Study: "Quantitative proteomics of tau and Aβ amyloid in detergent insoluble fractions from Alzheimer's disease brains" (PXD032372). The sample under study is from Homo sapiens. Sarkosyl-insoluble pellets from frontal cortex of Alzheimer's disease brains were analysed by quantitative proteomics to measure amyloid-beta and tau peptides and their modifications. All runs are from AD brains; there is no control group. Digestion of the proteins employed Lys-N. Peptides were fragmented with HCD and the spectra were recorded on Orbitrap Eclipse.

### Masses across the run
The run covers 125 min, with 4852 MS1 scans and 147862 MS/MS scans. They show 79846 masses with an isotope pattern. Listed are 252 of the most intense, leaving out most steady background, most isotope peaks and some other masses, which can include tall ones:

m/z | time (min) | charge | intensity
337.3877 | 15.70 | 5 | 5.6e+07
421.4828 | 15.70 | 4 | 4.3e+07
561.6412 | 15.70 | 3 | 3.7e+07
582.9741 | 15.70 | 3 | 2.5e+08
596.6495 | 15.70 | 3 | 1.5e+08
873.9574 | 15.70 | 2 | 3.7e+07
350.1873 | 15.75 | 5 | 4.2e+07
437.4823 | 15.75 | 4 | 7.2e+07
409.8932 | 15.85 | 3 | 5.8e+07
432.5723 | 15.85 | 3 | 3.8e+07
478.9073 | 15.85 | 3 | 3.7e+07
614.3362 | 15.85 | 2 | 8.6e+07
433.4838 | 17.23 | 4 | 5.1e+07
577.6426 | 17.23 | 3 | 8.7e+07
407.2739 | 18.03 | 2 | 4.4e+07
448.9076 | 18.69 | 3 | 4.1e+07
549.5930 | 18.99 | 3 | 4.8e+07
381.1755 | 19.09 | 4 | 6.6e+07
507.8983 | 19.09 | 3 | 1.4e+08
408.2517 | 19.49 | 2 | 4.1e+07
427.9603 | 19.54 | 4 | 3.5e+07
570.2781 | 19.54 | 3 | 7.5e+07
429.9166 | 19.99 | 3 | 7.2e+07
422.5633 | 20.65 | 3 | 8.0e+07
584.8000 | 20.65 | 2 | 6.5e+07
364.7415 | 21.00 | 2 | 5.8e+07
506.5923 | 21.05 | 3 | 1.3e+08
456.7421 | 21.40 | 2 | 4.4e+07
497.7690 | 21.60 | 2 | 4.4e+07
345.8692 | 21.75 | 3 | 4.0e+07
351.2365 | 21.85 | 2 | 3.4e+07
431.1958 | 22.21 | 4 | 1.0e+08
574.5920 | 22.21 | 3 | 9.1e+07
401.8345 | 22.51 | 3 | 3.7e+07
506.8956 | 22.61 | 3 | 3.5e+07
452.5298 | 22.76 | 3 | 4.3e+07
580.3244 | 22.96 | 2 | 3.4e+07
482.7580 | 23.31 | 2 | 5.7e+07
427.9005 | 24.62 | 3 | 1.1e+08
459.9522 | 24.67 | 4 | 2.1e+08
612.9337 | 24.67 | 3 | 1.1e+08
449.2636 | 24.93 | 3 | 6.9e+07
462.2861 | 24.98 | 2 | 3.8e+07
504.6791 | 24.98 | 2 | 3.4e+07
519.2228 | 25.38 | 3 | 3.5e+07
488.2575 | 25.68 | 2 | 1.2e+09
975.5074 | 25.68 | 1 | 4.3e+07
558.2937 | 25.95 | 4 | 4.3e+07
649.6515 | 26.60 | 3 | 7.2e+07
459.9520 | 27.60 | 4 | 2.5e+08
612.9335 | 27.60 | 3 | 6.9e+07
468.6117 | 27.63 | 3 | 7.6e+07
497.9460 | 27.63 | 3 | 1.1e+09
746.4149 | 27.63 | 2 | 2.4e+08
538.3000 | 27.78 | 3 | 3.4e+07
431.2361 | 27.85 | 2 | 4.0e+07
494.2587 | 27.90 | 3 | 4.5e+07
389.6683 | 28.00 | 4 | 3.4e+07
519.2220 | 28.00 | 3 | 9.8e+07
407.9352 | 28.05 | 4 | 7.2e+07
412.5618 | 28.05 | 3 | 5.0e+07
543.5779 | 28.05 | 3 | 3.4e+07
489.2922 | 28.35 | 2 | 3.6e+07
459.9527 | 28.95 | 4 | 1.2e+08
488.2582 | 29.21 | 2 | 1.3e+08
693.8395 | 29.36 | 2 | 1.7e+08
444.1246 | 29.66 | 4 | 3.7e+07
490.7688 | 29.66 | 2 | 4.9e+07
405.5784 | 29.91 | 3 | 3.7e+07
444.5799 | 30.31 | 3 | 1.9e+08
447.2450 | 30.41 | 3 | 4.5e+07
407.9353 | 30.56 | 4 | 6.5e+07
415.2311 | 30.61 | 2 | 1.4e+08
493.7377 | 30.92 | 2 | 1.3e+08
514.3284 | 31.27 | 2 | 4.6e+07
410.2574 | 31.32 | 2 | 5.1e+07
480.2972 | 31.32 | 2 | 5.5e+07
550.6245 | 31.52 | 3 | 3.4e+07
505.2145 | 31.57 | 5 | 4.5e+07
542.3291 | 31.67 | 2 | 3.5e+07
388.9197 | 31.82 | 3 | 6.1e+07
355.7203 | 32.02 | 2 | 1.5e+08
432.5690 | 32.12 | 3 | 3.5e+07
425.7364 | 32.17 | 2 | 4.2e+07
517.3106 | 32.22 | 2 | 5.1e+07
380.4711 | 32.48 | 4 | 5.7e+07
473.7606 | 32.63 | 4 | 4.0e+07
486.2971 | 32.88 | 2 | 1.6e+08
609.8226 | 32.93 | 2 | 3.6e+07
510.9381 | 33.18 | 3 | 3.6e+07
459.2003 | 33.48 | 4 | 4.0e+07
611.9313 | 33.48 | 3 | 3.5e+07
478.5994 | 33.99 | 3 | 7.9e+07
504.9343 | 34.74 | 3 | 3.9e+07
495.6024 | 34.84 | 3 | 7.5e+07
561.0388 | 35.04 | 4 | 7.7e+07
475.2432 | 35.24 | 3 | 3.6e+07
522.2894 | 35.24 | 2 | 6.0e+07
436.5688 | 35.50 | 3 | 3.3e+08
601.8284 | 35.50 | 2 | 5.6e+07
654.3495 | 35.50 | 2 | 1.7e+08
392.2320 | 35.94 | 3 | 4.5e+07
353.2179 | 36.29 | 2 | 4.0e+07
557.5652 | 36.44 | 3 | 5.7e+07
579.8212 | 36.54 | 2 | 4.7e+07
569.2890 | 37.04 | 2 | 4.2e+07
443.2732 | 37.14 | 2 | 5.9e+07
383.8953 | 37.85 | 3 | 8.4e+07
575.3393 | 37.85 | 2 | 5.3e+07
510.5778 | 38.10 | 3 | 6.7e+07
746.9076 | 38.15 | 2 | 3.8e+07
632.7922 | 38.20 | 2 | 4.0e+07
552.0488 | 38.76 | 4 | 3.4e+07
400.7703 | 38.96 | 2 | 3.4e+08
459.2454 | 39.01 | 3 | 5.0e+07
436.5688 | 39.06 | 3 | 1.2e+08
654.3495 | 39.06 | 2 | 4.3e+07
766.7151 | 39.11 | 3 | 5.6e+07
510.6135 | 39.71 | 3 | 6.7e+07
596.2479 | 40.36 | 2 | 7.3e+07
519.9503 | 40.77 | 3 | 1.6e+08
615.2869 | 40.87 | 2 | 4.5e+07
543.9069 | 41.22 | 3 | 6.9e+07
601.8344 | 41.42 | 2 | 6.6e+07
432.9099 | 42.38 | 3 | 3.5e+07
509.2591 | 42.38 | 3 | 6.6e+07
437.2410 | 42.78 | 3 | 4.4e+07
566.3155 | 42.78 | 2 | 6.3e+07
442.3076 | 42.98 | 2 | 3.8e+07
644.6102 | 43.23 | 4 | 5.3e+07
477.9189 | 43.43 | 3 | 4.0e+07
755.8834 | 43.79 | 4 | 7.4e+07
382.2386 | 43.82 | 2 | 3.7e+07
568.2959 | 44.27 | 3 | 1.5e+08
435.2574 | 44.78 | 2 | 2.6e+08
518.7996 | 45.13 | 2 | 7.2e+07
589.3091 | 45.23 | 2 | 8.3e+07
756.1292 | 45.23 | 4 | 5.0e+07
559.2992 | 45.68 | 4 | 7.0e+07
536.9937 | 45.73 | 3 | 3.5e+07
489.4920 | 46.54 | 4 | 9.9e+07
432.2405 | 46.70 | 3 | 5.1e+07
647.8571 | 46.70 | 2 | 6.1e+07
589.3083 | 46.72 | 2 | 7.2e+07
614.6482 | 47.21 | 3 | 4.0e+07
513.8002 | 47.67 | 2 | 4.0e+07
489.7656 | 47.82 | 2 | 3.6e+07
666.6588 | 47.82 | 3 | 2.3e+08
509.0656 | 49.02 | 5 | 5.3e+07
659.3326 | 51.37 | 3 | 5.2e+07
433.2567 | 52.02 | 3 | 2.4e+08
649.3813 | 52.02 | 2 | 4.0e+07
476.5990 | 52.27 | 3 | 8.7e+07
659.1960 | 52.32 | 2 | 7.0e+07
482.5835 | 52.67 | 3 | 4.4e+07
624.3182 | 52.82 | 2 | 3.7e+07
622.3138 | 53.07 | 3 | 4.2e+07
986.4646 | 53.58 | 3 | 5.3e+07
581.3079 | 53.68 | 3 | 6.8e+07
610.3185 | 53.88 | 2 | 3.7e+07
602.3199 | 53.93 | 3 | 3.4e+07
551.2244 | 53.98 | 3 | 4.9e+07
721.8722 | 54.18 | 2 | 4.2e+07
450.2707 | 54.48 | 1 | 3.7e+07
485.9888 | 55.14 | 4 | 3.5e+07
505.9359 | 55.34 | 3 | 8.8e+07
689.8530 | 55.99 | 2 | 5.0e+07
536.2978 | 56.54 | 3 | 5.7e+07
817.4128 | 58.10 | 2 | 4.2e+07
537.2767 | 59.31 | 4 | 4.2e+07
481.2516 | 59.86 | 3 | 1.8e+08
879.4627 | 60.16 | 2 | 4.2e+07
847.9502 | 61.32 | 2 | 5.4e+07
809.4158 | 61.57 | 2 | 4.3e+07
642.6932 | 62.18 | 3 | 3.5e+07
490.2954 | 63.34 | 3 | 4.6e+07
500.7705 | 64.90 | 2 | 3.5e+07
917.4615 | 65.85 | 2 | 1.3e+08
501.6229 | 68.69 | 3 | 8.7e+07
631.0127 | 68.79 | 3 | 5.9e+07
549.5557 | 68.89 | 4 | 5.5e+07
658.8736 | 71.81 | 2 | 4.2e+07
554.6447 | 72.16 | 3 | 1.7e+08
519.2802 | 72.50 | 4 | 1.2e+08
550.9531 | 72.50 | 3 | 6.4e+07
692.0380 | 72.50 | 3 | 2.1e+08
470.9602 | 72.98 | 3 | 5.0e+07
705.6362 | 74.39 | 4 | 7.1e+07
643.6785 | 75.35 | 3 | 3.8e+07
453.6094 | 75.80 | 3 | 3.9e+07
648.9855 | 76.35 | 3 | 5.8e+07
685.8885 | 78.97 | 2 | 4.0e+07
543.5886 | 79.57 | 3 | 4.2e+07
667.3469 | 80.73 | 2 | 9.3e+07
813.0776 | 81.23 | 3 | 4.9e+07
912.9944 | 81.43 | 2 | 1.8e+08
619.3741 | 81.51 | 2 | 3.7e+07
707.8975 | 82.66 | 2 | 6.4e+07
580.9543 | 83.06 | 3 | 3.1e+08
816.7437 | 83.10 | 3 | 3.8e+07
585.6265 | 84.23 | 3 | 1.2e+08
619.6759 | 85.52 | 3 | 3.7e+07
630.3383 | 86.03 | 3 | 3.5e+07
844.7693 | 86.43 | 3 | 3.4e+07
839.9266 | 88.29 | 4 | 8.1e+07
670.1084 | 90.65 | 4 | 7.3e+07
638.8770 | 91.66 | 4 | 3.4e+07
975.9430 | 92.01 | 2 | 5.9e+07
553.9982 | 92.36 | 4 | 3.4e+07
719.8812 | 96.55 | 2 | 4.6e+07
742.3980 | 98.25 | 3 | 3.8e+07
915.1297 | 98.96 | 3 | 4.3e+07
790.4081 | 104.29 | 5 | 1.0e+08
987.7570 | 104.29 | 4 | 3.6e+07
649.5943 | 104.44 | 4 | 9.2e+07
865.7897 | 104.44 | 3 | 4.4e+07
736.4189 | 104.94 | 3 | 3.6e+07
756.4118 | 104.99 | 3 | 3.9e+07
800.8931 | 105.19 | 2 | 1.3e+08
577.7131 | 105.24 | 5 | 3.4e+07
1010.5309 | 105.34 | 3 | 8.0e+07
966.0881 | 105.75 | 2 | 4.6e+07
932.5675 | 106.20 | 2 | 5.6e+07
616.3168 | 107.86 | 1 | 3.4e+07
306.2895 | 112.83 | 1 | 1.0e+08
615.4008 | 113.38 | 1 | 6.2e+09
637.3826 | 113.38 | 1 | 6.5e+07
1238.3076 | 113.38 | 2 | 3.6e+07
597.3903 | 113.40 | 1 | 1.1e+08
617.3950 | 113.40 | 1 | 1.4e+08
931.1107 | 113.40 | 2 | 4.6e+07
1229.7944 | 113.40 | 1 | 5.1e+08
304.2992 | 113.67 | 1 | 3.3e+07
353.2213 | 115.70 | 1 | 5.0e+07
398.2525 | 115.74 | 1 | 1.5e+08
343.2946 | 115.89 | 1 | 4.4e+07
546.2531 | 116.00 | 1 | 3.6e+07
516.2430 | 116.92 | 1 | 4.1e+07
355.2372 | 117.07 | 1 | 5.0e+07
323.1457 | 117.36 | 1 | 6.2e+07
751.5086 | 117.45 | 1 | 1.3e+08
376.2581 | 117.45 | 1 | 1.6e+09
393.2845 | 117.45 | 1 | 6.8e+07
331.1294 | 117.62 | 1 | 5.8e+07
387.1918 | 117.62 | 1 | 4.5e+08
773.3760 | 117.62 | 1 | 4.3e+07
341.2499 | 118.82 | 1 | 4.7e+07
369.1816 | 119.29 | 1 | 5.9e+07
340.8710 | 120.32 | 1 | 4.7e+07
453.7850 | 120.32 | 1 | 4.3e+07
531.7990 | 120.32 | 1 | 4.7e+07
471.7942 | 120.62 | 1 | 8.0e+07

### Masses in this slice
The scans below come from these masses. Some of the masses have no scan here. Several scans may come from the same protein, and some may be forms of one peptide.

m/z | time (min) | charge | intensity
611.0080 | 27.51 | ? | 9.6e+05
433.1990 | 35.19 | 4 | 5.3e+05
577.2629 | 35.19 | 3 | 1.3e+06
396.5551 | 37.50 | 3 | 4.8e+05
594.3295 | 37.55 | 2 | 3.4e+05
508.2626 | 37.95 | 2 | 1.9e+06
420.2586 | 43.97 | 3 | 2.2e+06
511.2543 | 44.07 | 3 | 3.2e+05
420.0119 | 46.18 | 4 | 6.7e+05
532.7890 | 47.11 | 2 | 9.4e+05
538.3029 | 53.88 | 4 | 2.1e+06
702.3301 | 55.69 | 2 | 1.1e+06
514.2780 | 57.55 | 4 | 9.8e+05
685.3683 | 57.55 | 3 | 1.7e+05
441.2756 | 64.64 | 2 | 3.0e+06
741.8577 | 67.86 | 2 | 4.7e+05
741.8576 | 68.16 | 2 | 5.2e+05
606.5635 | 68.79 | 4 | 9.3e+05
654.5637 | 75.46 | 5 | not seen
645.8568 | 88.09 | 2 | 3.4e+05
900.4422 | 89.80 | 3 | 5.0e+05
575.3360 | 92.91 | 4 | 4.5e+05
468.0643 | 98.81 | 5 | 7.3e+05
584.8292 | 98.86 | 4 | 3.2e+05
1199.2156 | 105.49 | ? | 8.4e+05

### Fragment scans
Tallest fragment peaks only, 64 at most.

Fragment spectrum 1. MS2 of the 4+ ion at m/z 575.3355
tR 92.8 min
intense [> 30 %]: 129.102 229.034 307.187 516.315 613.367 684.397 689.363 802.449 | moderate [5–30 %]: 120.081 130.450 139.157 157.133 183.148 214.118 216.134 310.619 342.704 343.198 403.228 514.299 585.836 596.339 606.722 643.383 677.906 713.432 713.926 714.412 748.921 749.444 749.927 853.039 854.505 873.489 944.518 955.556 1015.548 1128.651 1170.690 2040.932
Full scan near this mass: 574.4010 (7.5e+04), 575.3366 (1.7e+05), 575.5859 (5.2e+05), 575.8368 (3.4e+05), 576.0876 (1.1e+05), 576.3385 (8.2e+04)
Suggested sequence: KDFLAGGIAAAISKTAVAPIERV
Estimated confidence: 99%
Next best: none
From: ADP/ATP translocase 3 (SLC25A6, P12236)
Fragment annotation:
* 120.08 = imm(F)
* 214.12 = internal-AAA
* 216.13 = a2
* 307.19 = y5++
* 342.70 = y6++
* 343.20 = internal-AAIS
* 403.23 = y3
* 516.32 = y4
* 585.84 = y11++
* 596.34 = y5-NH3
* 613.37 = y5
* 677.91 = y13++
* 684.40 = y6
* 689.36 = b7
* 713.43 = y14++
* 714.41 = b15-NH3++
* 749.93 = b16-NH3++
* 802.45 = b8
* 854.51 = y8
* 873.49 = b9
* 944.52 = b10
* 955.56 = y9
* 1015.55 = b11
* 1128.65 = b12
* 1170.69 = y11

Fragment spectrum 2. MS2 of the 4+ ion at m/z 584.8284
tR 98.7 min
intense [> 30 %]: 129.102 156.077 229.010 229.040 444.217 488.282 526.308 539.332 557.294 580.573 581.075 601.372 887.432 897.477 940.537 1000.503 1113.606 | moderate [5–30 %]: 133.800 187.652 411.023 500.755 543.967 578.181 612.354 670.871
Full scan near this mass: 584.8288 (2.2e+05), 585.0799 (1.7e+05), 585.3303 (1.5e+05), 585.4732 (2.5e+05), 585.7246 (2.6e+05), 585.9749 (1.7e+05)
Suggested sequence: KREATADDLIKVVEELTRIH
Estimated confidence: 90%
Next best: none
From: DNA damage-binding protein 1 (DDB1, Q16531)
Fragment annotation:
* 156.08 = y1
* 444.22 = b8++
* 500.76 = b9++
* 526.31 = y4
* 557.29 = b10++
* 580.57 = parent-NH3++++
* 612.35 = y10++
* 670.87 = b12++
* 887.43 = b8
* 897.48 = y7
* 1000.50 = b9
* 1113.61 = b10

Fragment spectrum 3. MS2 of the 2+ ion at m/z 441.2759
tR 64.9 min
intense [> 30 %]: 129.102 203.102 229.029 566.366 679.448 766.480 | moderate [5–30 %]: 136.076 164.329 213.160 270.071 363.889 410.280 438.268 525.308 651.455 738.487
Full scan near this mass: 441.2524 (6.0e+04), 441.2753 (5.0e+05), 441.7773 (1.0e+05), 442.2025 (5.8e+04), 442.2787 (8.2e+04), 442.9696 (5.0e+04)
Suggested sequence: KIGPLGLSP
Estimated confidence: 90%
Next best: none
From: Large ribosomal subunit protein uL11 (RPL12, P30050)
Fragment annotation:
* 203.10 = y2
* 566.37 = b6
* 651.46 = a7
* 679.45 = b7
* 738.49 = a8
* 766.48 = b8

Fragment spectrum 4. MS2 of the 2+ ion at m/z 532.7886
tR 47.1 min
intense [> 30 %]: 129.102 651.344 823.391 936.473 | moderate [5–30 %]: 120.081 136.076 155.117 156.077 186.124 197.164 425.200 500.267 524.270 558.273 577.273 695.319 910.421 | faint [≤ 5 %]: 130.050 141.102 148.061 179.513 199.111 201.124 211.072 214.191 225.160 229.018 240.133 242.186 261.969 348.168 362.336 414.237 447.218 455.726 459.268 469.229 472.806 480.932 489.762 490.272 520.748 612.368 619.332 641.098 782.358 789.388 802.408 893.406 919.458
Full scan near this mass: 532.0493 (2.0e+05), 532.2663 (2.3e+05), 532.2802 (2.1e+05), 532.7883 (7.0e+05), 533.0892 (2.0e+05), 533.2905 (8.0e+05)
Suggested sequence: KIGDFRSLE
Estimated confidence: 95%
Next best: none
From: Apoptosis-inducing factor 1, mitochondrial (AIFM1, O95831)
Fragment annotation:
* 120.08 = imm(F)
* 130.05 = y1-H2O
* 148.06 = y1
* 199.11 = b4-NH3++
* 201.12 = internal-SL
* 214.19 = a2
* 225.16 = b2-NH3
* 242.19 = b2
* 414.24 = b4
* 459.27 = b8++
* 524.27 = parent-NH3++
* 651.34 = y5
* 823.39 = y7
* 919.46 = y8-NH3
* 936.47 = y8

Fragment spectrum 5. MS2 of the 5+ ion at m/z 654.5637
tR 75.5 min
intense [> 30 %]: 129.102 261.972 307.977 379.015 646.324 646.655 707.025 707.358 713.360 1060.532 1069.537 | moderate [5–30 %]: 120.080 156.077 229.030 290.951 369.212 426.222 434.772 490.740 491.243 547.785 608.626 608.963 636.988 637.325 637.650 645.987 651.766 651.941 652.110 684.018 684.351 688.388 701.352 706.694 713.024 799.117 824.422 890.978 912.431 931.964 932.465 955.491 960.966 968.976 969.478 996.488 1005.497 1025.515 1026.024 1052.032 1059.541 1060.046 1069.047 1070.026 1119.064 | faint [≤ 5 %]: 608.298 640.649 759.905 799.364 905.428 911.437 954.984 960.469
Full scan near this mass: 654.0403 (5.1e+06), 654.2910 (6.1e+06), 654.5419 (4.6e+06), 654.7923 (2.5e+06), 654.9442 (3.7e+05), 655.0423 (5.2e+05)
Suggested sequence: KRPGPAGELLLQDIPTGSAPAAQHRLPQPPVG
Estimated confidence: 55%
Next best: KKMEEELELEQQRRTEEIRLRKQRL 15%
From: Receptor-type tyrosine-protein phosphatase-like N (PTPRN, Q16849), if the peptide is right
Fragment annotation, taking the likeliest candidate:
* 369.21 = y4
* 688.39 = b13++
* 890.98 = y18++
* 1060.05 = y21-H2O++
* 1060.53 = y21-NH3++
* 1069.05 = y21++

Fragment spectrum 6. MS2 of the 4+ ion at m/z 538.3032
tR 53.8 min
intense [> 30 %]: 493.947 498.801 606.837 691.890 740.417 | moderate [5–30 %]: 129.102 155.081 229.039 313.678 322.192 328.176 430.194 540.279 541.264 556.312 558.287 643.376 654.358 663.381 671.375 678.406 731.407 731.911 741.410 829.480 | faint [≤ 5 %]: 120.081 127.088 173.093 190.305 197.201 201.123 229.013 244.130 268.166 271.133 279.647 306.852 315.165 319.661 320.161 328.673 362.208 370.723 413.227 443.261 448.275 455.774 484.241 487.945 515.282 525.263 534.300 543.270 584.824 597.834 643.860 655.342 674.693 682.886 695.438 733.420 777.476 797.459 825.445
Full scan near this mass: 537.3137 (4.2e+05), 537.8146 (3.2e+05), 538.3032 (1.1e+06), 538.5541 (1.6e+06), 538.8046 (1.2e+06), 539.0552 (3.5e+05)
Suggested sequence: KGEKDIPGLTDTTVPRRLGP
Estimated confidence: 99%
Next best: none
From: Small ribosomal subunit protein eS6 (RPS6, P62753)
Fragment annotation:
* 155.08 = y2-H2O
* 173.09 = y2
* 201.12 = internal-TV
* 244.13 = internal-KD
* 268.17 = y3-H2O
* 271.13 = b5-NH3++
* 279.65 = b5++
* 315.17 = b3
* 413.23 = b8++
* 430.19 = internal-GEKD
* 443.26 = b4
* 448.28 = y8++
* 484.24 = internal-PGLTD
* 493.95 = y14+++
* 498.80 = y9++
* 540.28 = b5-H2O
* 541.26 = b5-NH3
* 556.31 = y10++
* 558.29 = b5
* 597.83 = y11-H2O++
* 606.84 = y11++
* 643.38 = a6
* 663.38 = y12++
* 671.38 = b6
* 678.41 = y6-NH3
* 682.89 = y13-H2O++
* 691.89 = y13++
* 731.41 = y14-H2O++
* 731.91 = y14-H2O++ 13C
* 740.42 = y14++
* 777.48 = y7-NH3
* 825.45 = b8

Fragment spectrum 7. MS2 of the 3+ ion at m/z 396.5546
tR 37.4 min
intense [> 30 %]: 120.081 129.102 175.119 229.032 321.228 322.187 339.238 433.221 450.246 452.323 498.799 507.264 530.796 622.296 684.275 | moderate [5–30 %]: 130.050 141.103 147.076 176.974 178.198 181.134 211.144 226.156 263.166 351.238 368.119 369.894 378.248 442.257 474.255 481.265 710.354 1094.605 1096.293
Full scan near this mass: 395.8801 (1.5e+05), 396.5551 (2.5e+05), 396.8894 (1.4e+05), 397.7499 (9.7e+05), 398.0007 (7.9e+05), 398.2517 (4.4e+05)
Suggested sequence: KPLLNDGQFR
Estimated confidence: 99%
Next best: none
From: Carnitine O-palmitoyltransferase 2, mitochondrial (CPT2, P23786)
Fragment annotation:
* 120.08 = imm(F)
* 175.12 = y1
* 226.16 = b2
* 321.23 = b3-H2O
* 322.19 = y2
* 339.24 = b3
* 433.22 = y3-NH3
* 450.25 = y3
* 452.32 = b4
* 507.26 = y4
* 622.30 = y5

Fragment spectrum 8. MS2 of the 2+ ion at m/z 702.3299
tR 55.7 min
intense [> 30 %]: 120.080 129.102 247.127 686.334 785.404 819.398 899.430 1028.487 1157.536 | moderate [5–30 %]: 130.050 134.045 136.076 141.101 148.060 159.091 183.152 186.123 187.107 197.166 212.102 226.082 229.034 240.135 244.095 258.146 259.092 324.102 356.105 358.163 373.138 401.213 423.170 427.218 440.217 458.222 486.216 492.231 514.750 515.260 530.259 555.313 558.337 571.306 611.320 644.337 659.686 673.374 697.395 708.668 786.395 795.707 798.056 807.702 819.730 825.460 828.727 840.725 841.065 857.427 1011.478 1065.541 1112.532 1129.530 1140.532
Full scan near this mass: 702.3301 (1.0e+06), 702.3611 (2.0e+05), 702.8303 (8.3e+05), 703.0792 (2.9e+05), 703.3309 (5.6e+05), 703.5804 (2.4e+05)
Suggested sequence: KEAELDVNEELD
Estimated confidence: 99%
Next best: none
From: Platelet-activating factor acetylhydrolase IB subunit beta (PAFAH1B1, P43034)
Fragment annotation:
* 134.05 = y1
* 240.14 = b2-H2O
* 247.13 = y2
* 258.15 = b2
* 358.16 = y3-H2O
* 373.14 = internal-NEE
* 440.22 = b4-H2O
* 458.22 = b4
* 486.22 = internal-NEEL
* 514.75 = b9++
* 571.31 = b5
* 686.33 = b6
* 785.40 = b7
* 899.43 = b8
* 1011.48 = b9-NH3
* 1028.49 = b9
* 1129.53 = a10
* 1157.54 = b10

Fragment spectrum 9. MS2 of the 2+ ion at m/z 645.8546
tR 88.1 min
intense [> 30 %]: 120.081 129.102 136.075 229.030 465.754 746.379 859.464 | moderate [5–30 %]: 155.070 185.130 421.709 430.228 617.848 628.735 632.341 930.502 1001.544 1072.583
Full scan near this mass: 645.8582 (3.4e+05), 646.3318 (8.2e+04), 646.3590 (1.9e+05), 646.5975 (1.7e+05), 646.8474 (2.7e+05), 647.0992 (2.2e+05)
Suggested sequence: KD(cam)FLAGGIAAAIS
Estimated confidence: 60%
Next best: K(cam)DFLAGGIAAAIS 5%
From: ADP/ATP translocase 3 (SLC25A6, P12236), if the peptide is right
Fragment annotation, taking the likeliest candidate:
* 120.08 = imm(F)
* 185.13 = internal-LA
* 465.75 = b9++
* 632.34 = b5
* 746.38 = b7
* 859.46 = b8
* 930.50 = b9
* 1001.54 = b10
* 1072.58 = b11

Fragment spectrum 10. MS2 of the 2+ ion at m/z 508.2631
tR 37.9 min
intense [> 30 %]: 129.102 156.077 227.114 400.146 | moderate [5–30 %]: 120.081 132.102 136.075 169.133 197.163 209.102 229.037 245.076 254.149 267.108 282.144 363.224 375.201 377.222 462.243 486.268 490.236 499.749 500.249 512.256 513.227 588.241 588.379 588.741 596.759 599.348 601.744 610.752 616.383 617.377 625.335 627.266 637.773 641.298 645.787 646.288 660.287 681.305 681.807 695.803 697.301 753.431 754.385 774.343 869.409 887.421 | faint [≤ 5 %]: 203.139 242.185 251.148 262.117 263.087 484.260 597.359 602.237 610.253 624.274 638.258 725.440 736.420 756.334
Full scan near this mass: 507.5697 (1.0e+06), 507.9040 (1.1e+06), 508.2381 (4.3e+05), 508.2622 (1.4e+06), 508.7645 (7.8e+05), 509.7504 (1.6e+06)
Suggested sequence: KLFNIHED
Estimated confidence: 99%
Next best: none
From: Apoptosis-inducing factor 1, mitochondrial (AIFM1, O95831)
Fragment annotation:
* 120.08 = imm(F)
* 242.19 = b2
* 245.08 = y2-H2O
* 263.09 = y2
* 375.20 = internal-LFN
* 377.22 = b6++
* 400.15 = y3
* 486.27 = b4-NH3
* 499.75 = parent-NH3++
* 500.25 = parent-NH3++ 13C
* 512.26 = internal-FNIH
* 513.23 = y4
* 599.35 = b5-NH3
* 610.25 = y5-NH3
* 616.38 = b5
* 627.27 = y5
* 725.44 = a6
* 736.42 = b6-NH3
* 753.43 = b6
* 756.33 = y6-H2O
* 774.34 = y6
* 869.41 = y7-H2O
* 887.42 = y7

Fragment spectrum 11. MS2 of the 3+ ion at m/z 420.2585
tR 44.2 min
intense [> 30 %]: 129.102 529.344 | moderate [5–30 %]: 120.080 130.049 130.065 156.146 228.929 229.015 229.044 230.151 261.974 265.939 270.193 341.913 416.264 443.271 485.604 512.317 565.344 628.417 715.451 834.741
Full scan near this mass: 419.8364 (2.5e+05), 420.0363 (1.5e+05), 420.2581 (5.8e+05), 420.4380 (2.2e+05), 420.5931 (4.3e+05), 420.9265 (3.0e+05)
Suggested sequence: KKWTSVIRLQ
Estimated confidence: 99%
Next best: none
From: Platelet-activating factor acetylhydrolase IB subunit beta (PAFAH1B1, P43034)
Fragment annotation:
* 129.10 = b2++
* 130.05 = y1-NH3
* 270.19 = internal-IR
* 416.26 = y3
* 443.27 = b3
* 512.32 = y4-NH3
* 529.34 = y4
* 628.42 = y5
* 715.45 = y6

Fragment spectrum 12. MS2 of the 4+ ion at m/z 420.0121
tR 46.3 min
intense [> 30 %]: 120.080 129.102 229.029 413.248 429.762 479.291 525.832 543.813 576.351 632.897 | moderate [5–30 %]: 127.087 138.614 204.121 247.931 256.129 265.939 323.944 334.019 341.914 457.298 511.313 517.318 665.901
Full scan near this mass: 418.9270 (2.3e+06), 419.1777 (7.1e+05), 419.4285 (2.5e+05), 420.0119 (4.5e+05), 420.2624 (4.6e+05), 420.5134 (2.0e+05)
Suggested sequence: KQGVLTHGRVRLLLS
Estimated confidence: 90%
Next best: none
From: Small ribosomal subunit protein eS6 (RPS6, P62753)
Fragment annotation:
* 120.08 = b2-H2O++
* 413.25 = b4
* 457.30 = y8++
* 517.32 = y9-NH3++
* 525.83 = y9++
* 576.35 = y10++
* 632.90 = y11++

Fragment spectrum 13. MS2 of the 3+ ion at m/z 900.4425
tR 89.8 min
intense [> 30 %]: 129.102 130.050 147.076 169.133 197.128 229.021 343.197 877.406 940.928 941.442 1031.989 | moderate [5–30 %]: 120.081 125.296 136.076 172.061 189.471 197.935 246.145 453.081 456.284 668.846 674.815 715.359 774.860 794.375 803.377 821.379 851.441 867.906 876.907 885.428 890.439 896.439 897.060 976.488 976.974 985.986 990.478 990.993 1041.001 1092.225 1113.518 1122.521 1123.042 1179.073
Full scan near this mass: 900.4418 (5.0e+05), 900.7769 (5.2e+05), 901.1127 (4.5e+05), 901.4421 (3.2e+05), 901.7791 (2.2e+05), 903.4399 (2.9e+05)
Suggested sequence: KC(cam)VLDSC(cam)RSLEAEGFQVTYLPVQ
Estimated confidence: 99%
Next best: none
From: Cysteine desulfurase (NFS1, Q9Y697)
Fragment annotation:
* 120.08 = imm(F)
* 130.05 = y1-NH3
* 136.08 = imm(Y)
* 147.08 = y1
* 169.13 = internal-PV-CO
* 197.13 = internal-PV
* 246.15 = y2
* 343.20 = y3
* 456.28 = y4
* 674.82 = b11++
* 774.86 = b13++
* 794.38 = b14-H2O++
* 803.38 = b14++
* 867.91 = b15-H2O++
* 876.91 = b15++
* 877.41 = b15++ 13C
* 940.93 = b16++
* 990.48 = b17++
* 1031.99 = b18-H2O++
* 1041.00 = b18++
* 1113.52 = b19-H2O++
* 1122.52 = b19++
* 1179.07 = b20++

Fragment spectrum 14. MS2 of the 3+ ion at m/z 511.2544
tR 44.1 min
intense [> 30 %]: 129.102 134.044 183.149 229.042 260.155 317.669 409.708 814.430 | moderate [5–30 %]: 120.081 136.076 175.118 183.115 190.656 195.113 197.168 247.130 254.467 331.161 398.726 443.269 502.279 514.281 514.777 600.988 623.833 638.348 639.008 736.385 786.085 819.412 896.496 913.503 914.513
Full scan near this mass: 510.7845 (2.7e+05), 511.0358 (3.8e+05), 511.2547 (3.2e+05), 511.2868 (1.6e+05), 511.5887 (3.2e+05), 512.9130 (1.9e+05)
Compared with scan 8, the neutral mass is about 128.10 Da heavier. Recurring here: that scan's y1 and y2. Moved by the same mass: that scan's b6 to 814.43 (b7 here), b7 to 913.50 (b8 here).
Suggested sequence: KKEAELDVNEELD
Estimated confidence: 99%
Next best: none
From: Platelet-activating factor acetylhydrolase IB subunit beta (PAFAH1B1, P43034)
Fragment annotation:
* 129.10 = b2++
* 134.04 = y1
* 247.13 = y2
* 514.28 = b9++
* 814.43 = b7
* 913.50 = b8

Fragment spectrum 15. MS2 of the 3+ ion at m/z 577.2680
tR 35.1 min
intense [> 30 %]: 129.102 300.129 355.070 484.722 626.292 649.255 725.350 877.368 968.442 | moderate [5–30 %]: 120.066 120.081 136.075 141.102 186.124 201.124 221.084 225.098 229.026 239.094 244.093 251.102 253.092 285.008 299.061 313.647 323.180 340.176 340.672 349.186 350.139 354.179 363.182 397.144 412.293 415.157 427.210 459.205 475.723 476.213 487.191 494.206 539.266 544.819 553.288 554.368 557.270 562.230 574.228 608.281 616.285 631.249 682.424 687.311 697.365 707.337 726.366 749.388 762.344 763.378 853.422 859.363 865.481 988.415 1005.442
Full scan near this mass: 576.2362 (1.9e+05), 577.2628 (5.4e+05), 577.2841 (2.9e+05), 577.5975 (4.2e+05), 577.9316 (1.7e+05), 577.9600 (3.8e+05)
Suggested sequence: KGHTDSVQDISFDHSG
Estimated confidence: 90%
Next best: none
From: Platelet-activating factor acetylhydrolase IB subunit beta (PAFAH1B1, P43034)
Fragment annotation:
* 120.08 = imm(F)
* 186.12 = b2
* 201.12 = internal-IS
* 225.10 = internal-HS
* 244.09 = internal-QD
* 253.09 = internal-DH
* 300.13 = y3
* 313.65 = b6++
* 323.18 = b3
* 354.18 = b7-H2O++
* 363.18 = b7++
* 397.14 = y4-H2O
* 415.16 = y4
* 427.21 = b8++
* 475.72 = b9-H2O++
* 476.21 = b9-NH3++
* 484.72 = b9++
* 487.19 = internal-SFDH
* 494.21 = y9-H2O++
* 539.27 = b5
* 562.23 = y5
* 608.28 = b6-H2O
* 626.29 = b6
* 631.25 = y6-H2O
* 649.26 = y6
* 697.37 = a7
* 707.34 = b7-H2O
* 725.35 = b7
* 762.34 = y7
* 853.42 = b8
* 859.36 = y8-H2O
* 877.37 = y8
* 968.44 = b9
* 988.42 = y9-NH3
* 1005.44 = y9

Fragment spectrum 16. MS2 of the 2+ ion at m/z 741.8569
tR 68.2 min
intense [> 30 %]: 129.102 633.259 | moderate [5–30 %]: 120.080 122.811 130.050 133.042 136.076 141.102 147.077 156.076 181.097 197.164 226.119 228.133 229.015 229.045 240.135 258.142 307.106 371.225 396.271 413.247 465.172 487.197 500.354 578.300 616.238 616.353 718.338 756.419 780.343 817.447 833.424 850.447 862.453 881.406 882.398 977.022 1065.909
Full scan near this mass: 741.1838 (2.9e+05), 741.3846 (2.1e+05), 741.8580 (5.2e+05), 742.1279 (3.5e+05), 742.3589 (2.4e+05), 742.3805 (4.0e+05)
Suggested sequence: M(ox)KLNISFPATGC(cam)Q
Estimated confidence: 99%
Next best: none
From: Small ribosomal subunit protein eS6 (RPS6, P62753)
Fragment annotation:
* 120.08 = imm(F)
* 130.05 = y1-NH3
* 133.04 = imm(C(cam))
* 147.08 = y1
* 307.11 = y2
* 465.17 = y4
* 487.20 = internal-PATGC(cam)
* 616.24 = y6-NH3
* 616.35 = b5
* 633.26 = y6
* 780.34 = y7
* 833.42 = b7-NH3
* 850.45 = b7

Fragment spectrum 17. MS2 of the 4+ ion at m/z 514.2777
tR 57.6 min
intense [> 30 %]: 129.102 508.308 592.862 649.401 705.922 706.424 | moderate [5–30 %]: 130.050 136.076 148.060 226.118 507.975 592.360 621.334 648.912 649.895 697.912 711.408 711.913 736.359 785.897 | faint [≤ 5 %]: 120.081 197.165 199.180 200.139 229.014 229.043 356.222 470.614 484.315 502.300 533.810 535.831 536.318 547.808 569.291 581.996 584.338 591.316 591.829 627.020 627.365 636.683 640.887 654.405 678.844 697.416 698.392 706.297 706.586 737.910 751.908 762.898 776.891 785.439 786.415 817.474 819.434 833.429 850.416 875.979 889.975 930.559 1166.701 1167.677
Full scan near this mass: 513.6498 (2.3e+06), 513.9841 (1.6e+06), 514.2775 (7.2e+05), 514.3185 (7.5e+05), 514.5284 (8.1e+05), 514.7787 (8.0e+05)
Suggested sequence: KLIEVDDERKLRTFYE
Estimated confidence: 90%
Next best: none
From: Small ribosomal subunit protein eS6 (RPS6, P62753)
Fragment annotation:
* 120.08 = imm(F)
* 130.05 = y1-H2O
* 136.08 = imm(Y)
* 148.06 = y1
* 484.32 = b4
* 547.81 = y8-H2O++
* 582.00 = b14+++
* 621.33 = y9++
* 678.84 = y10++
* 736.36 = y11++
* 776.89 = y12-H2O++
* 785.90 = y12++
* 850.42 = y13++

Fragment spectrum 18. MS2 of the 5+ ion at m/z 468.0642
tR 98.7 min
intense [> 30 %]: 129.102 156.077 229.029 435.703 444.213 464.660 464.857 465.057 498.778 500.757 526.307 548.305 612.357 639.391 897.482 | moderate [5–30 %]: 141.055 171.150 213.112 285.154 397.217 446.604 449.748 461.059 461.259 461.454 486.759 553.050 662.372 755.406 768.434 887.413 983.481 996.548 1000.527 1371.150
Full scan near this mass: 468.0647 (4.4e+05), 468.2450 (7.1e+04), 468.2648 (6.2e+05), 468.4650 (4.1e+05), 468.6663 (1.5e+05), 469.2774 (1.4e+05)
The same neutral mass as scan 2, at another charge and at about the same time. Recurring here: that scan's b8, b8++, b9++, y1, y4, y7 and y10++.
Suggested sequence: KREATADDLIKVVEELTRIH
Estimated confidence: 99%
Next best: none
From: DNA damage-binding protein 1 (DDB1, Q16531)
Fragment annotation:
* 156.08 = y1
* 285.15 = b5-NH3++
* 397.22 = b3-NH3
* 435.70 = b8-NH3++
* 444.21 = b8++
* 464.66 = parent-NH3^5
* 464.86 = parent-NH3^5 13C
* 465.06 = parent-NH3^5 13C2
* 498.78 = y8++
* 500.76 = b9++
* 526.31 = y4
* 548.31 = y9++
* 612.36 = y10++
* 639.39 = y5
* 662.37 = b12-NH3++
* 768.43 = y6
* 887.41 = b8
* 897.48 = y7
* 983.48 = b9-NH3
* 996.55 = y8

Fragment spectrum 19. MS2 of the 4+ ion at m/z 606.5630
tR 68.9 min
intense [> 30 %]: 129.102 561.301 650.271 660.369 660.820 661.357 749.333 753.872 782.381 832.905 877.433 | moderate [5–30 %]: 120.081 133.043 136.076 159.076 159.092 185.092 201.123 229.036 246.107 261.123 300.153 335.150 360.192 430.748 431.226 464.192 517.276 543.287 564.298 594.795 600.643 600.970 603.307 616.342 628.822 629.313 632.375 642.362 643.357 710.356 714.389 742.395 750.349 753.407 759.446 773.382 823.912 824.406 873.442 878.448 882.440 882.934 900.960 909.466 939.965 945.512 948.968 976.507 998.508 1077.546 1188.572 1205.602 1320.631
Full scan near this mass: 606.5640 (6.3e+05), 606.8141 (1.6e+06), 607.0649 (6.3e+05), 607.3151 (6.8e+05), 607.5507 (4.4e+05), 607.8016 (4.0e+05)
Suggested sequence: KTAPYVVTGSVDQTVKVWEC(cam)R
Estimated confidence: 99%
Next best: none
From: Platelet-activating factor acetylhydrolase IB subunit beta (PAFAH1B1, P43034)
Fragment annotation:
* 133.04 = imm(C(cam))
* 136.08 = imm(Y)
* 159.08 = internal-TG
* 159.09 = imm(W)
* 201.12 = internal-VT
* 246.11 = internal-TGS
* 261.12 = internal-PY
* 335.15 = y2
* 360.19 = internal-PYV
* 430.75 = b8++
* 431.23 = internal-APYV
* 464.19 = y3
* 543.29 = b5-H2O
* 561.30 = b5
* 594.80 = y9-NH3++
* 603.31 = y9++
* 632.38 = a6
* 642.36 = b6-H2O
* 650.27 = y4
* 660.37 = b6
* 660.82 = y10++
* 710.36 = y11++
* 749.33 = y5
* 753.87 = y12++
* 759.45 = b7
* 773.38 = y13-H2O++
* 782.38 = y13++
* 832.91 = y14++
* 873.44 = y15-H2O++
* 877.43 = y6
* 882.44 = y15++
* 882.93 = y15++ 13C
* 976.51 = y7
* 1077.55 = y8
* 1188.57 = y9-NH3
* 1205.60 = y9
* 1320.63 = y10

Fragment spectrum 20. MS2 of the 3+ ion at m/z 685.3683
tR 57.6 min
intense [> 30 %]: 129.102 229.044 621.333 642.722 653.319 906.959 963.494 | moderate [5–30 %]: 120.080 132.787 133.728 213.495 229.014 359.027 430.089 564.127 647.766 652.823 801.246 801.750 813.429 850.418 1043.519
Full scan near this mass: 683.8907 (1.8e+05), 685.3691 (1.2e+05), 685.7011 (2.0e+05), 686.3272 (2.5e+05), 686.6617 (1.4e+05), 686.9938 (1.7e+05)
Suggested sequence: KLIEVDDERKLRTFYE
Estimated confidence: 90%
Next best: none
From: Small ribosomal subunit protein eS6 (RPS6, P62753)
Fragment annotation:
* 120.08 = imm(F)
* 621.33 = y9++
* 813.43 = b7
* 850.42 = y13++
* 906.96 = y14++
* 963.49 = y15++

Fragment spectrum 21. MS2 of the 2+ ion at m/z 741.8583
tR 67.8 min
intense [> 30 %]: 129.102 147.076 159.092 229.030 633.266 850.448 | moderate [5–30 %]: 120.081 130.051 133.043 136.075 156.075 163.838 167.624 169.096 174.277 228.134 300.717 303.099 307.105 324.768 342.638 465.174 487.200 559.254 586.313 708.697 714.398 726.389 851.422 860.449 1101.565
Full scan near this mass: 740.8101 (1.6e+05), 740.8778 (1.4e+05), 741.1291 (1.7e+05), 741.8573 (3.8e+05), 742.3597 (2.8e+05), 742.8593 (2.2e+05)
Same precursor as scan 16 and at about the same time. Shared peaks include scan 16's b7, y1, y2, y4 and y6.
Suggested sequence: M(ox)KLNISFPATGC(cam)Q
Estimated confidence: 90%
Next best: none
From: Small ribosomal subunit protein eS6 (RPS6, P62753)
Fragment annotation:
* 120.08 = imm(F)
* 130.05 = y1-NH3
* 133.04 = imm(C(cam))
* 147.08 = y1
* 169.10 = internal-PA
* 228.13 = internal-LN
* 307.11 = y2
* 465.17 = y4
* 633.27 = y6
* 850.45 = b7
* 1101.57 = b10-H2O

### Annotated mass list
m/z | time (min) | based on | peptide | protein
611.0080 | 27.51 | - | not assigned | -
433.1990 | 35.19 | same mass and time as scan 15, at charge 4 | KGHTDSVQDISFDHSG | PAFAH1B1
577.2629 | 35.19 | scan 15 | KGHTDSVQDISFDHSG | PAFAH1B1
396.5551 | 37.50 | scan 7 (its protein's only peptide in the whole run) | KPLLNDGQFR | CPT2 (rests on one peptide)
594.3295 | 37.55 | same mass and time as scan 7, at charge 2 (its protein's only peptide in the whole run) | KPLLNDGQFR | CPT2 (rests on one peptide)
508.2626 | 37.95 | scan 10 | KLFNIHED | AIFM1
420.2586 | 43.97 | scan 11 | KKWTSVIRLQ | PAFAH1B1
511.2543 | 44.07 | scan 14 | KKEAELDVNEELD | PAFAH1B1
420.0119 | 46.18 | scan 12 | KQGVLTHGRVRLLLS | RPS6
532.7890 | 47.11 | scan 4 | KIGDFRSLE | AIFM1
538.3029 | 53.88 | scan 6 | KGEKDIPGLTDTTVPRRLGP | RPS6
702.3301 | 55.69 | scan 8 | KEAELDVNEELD | PAFAH1B1
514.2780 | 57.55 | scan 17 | KLIEVDDERKLRTFYE | RPS6
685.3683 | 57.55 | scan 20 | KLIEVDDERKLRTFYE | RPS6
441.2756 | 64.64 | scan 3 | KIGPLGLSP | RPL12
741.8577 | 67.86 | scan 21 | M(ox)KLNISFPATGC(cam)Q | RPS6
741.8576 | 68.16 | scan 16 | M(ox)KLNISFPATGC(cam)Q | RPS6
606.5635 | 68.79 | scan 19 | KTAPYVVTGSVDQTVKVWEC(cam)R | PAFAH1B1
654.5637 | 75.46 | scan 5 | KRPGPAGELLLQDIPTGSAPAAQHRLPQPPVG (uncertain) | PTPRN, if the peptide is right
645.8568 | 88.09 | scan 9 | KD(cam)FLAGGIAAAIS (uncertain) | SLC25A6, if the peptide is right
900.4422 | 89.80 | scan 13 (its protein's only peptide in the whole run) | KC(cam)VLDSC(cam)RSLEAEGFQVTYLPVQ | NFS1 (rests on one peptide)
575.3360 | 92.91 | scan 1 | KDFLAGGIAAAISKTAVAPIERV | SLC25A6
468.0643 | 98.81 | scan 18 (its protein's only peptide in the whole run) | KREATADDLIKVVEELTRIH | DDB1 (rests on one peptide)
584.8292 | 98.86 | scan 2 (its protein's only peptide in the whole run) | KREATADDLIKVVEELTRIH | DDB1 (rests on one peptide)
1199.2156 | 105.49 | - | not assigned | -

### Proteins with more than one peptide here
- Scans 4 and 10: 2 peptides of Apoptosis-inducing factor 1, mitochondrial (AIFM1, O95831). These scans cover residues 286-294 and 606-613 of its 613 residues.
- Scans 6, 12, 16, 17, 20 and 21: 4 peptides of Small ribosomal subunit protein eS6 (RPS6, P62753). These scans cover residues 1-29, 64-78 and 116-135 of its 249 residues.
- Scans 8, 11, 14, 15 and 19: 5 peptides of Platelet-activating factor acetylhydrolase IB subunit beta (PAFAH1B1, P43034). These scans cover residues 32-44, 53-62, 147-162 and 390-410 of its 410 residues.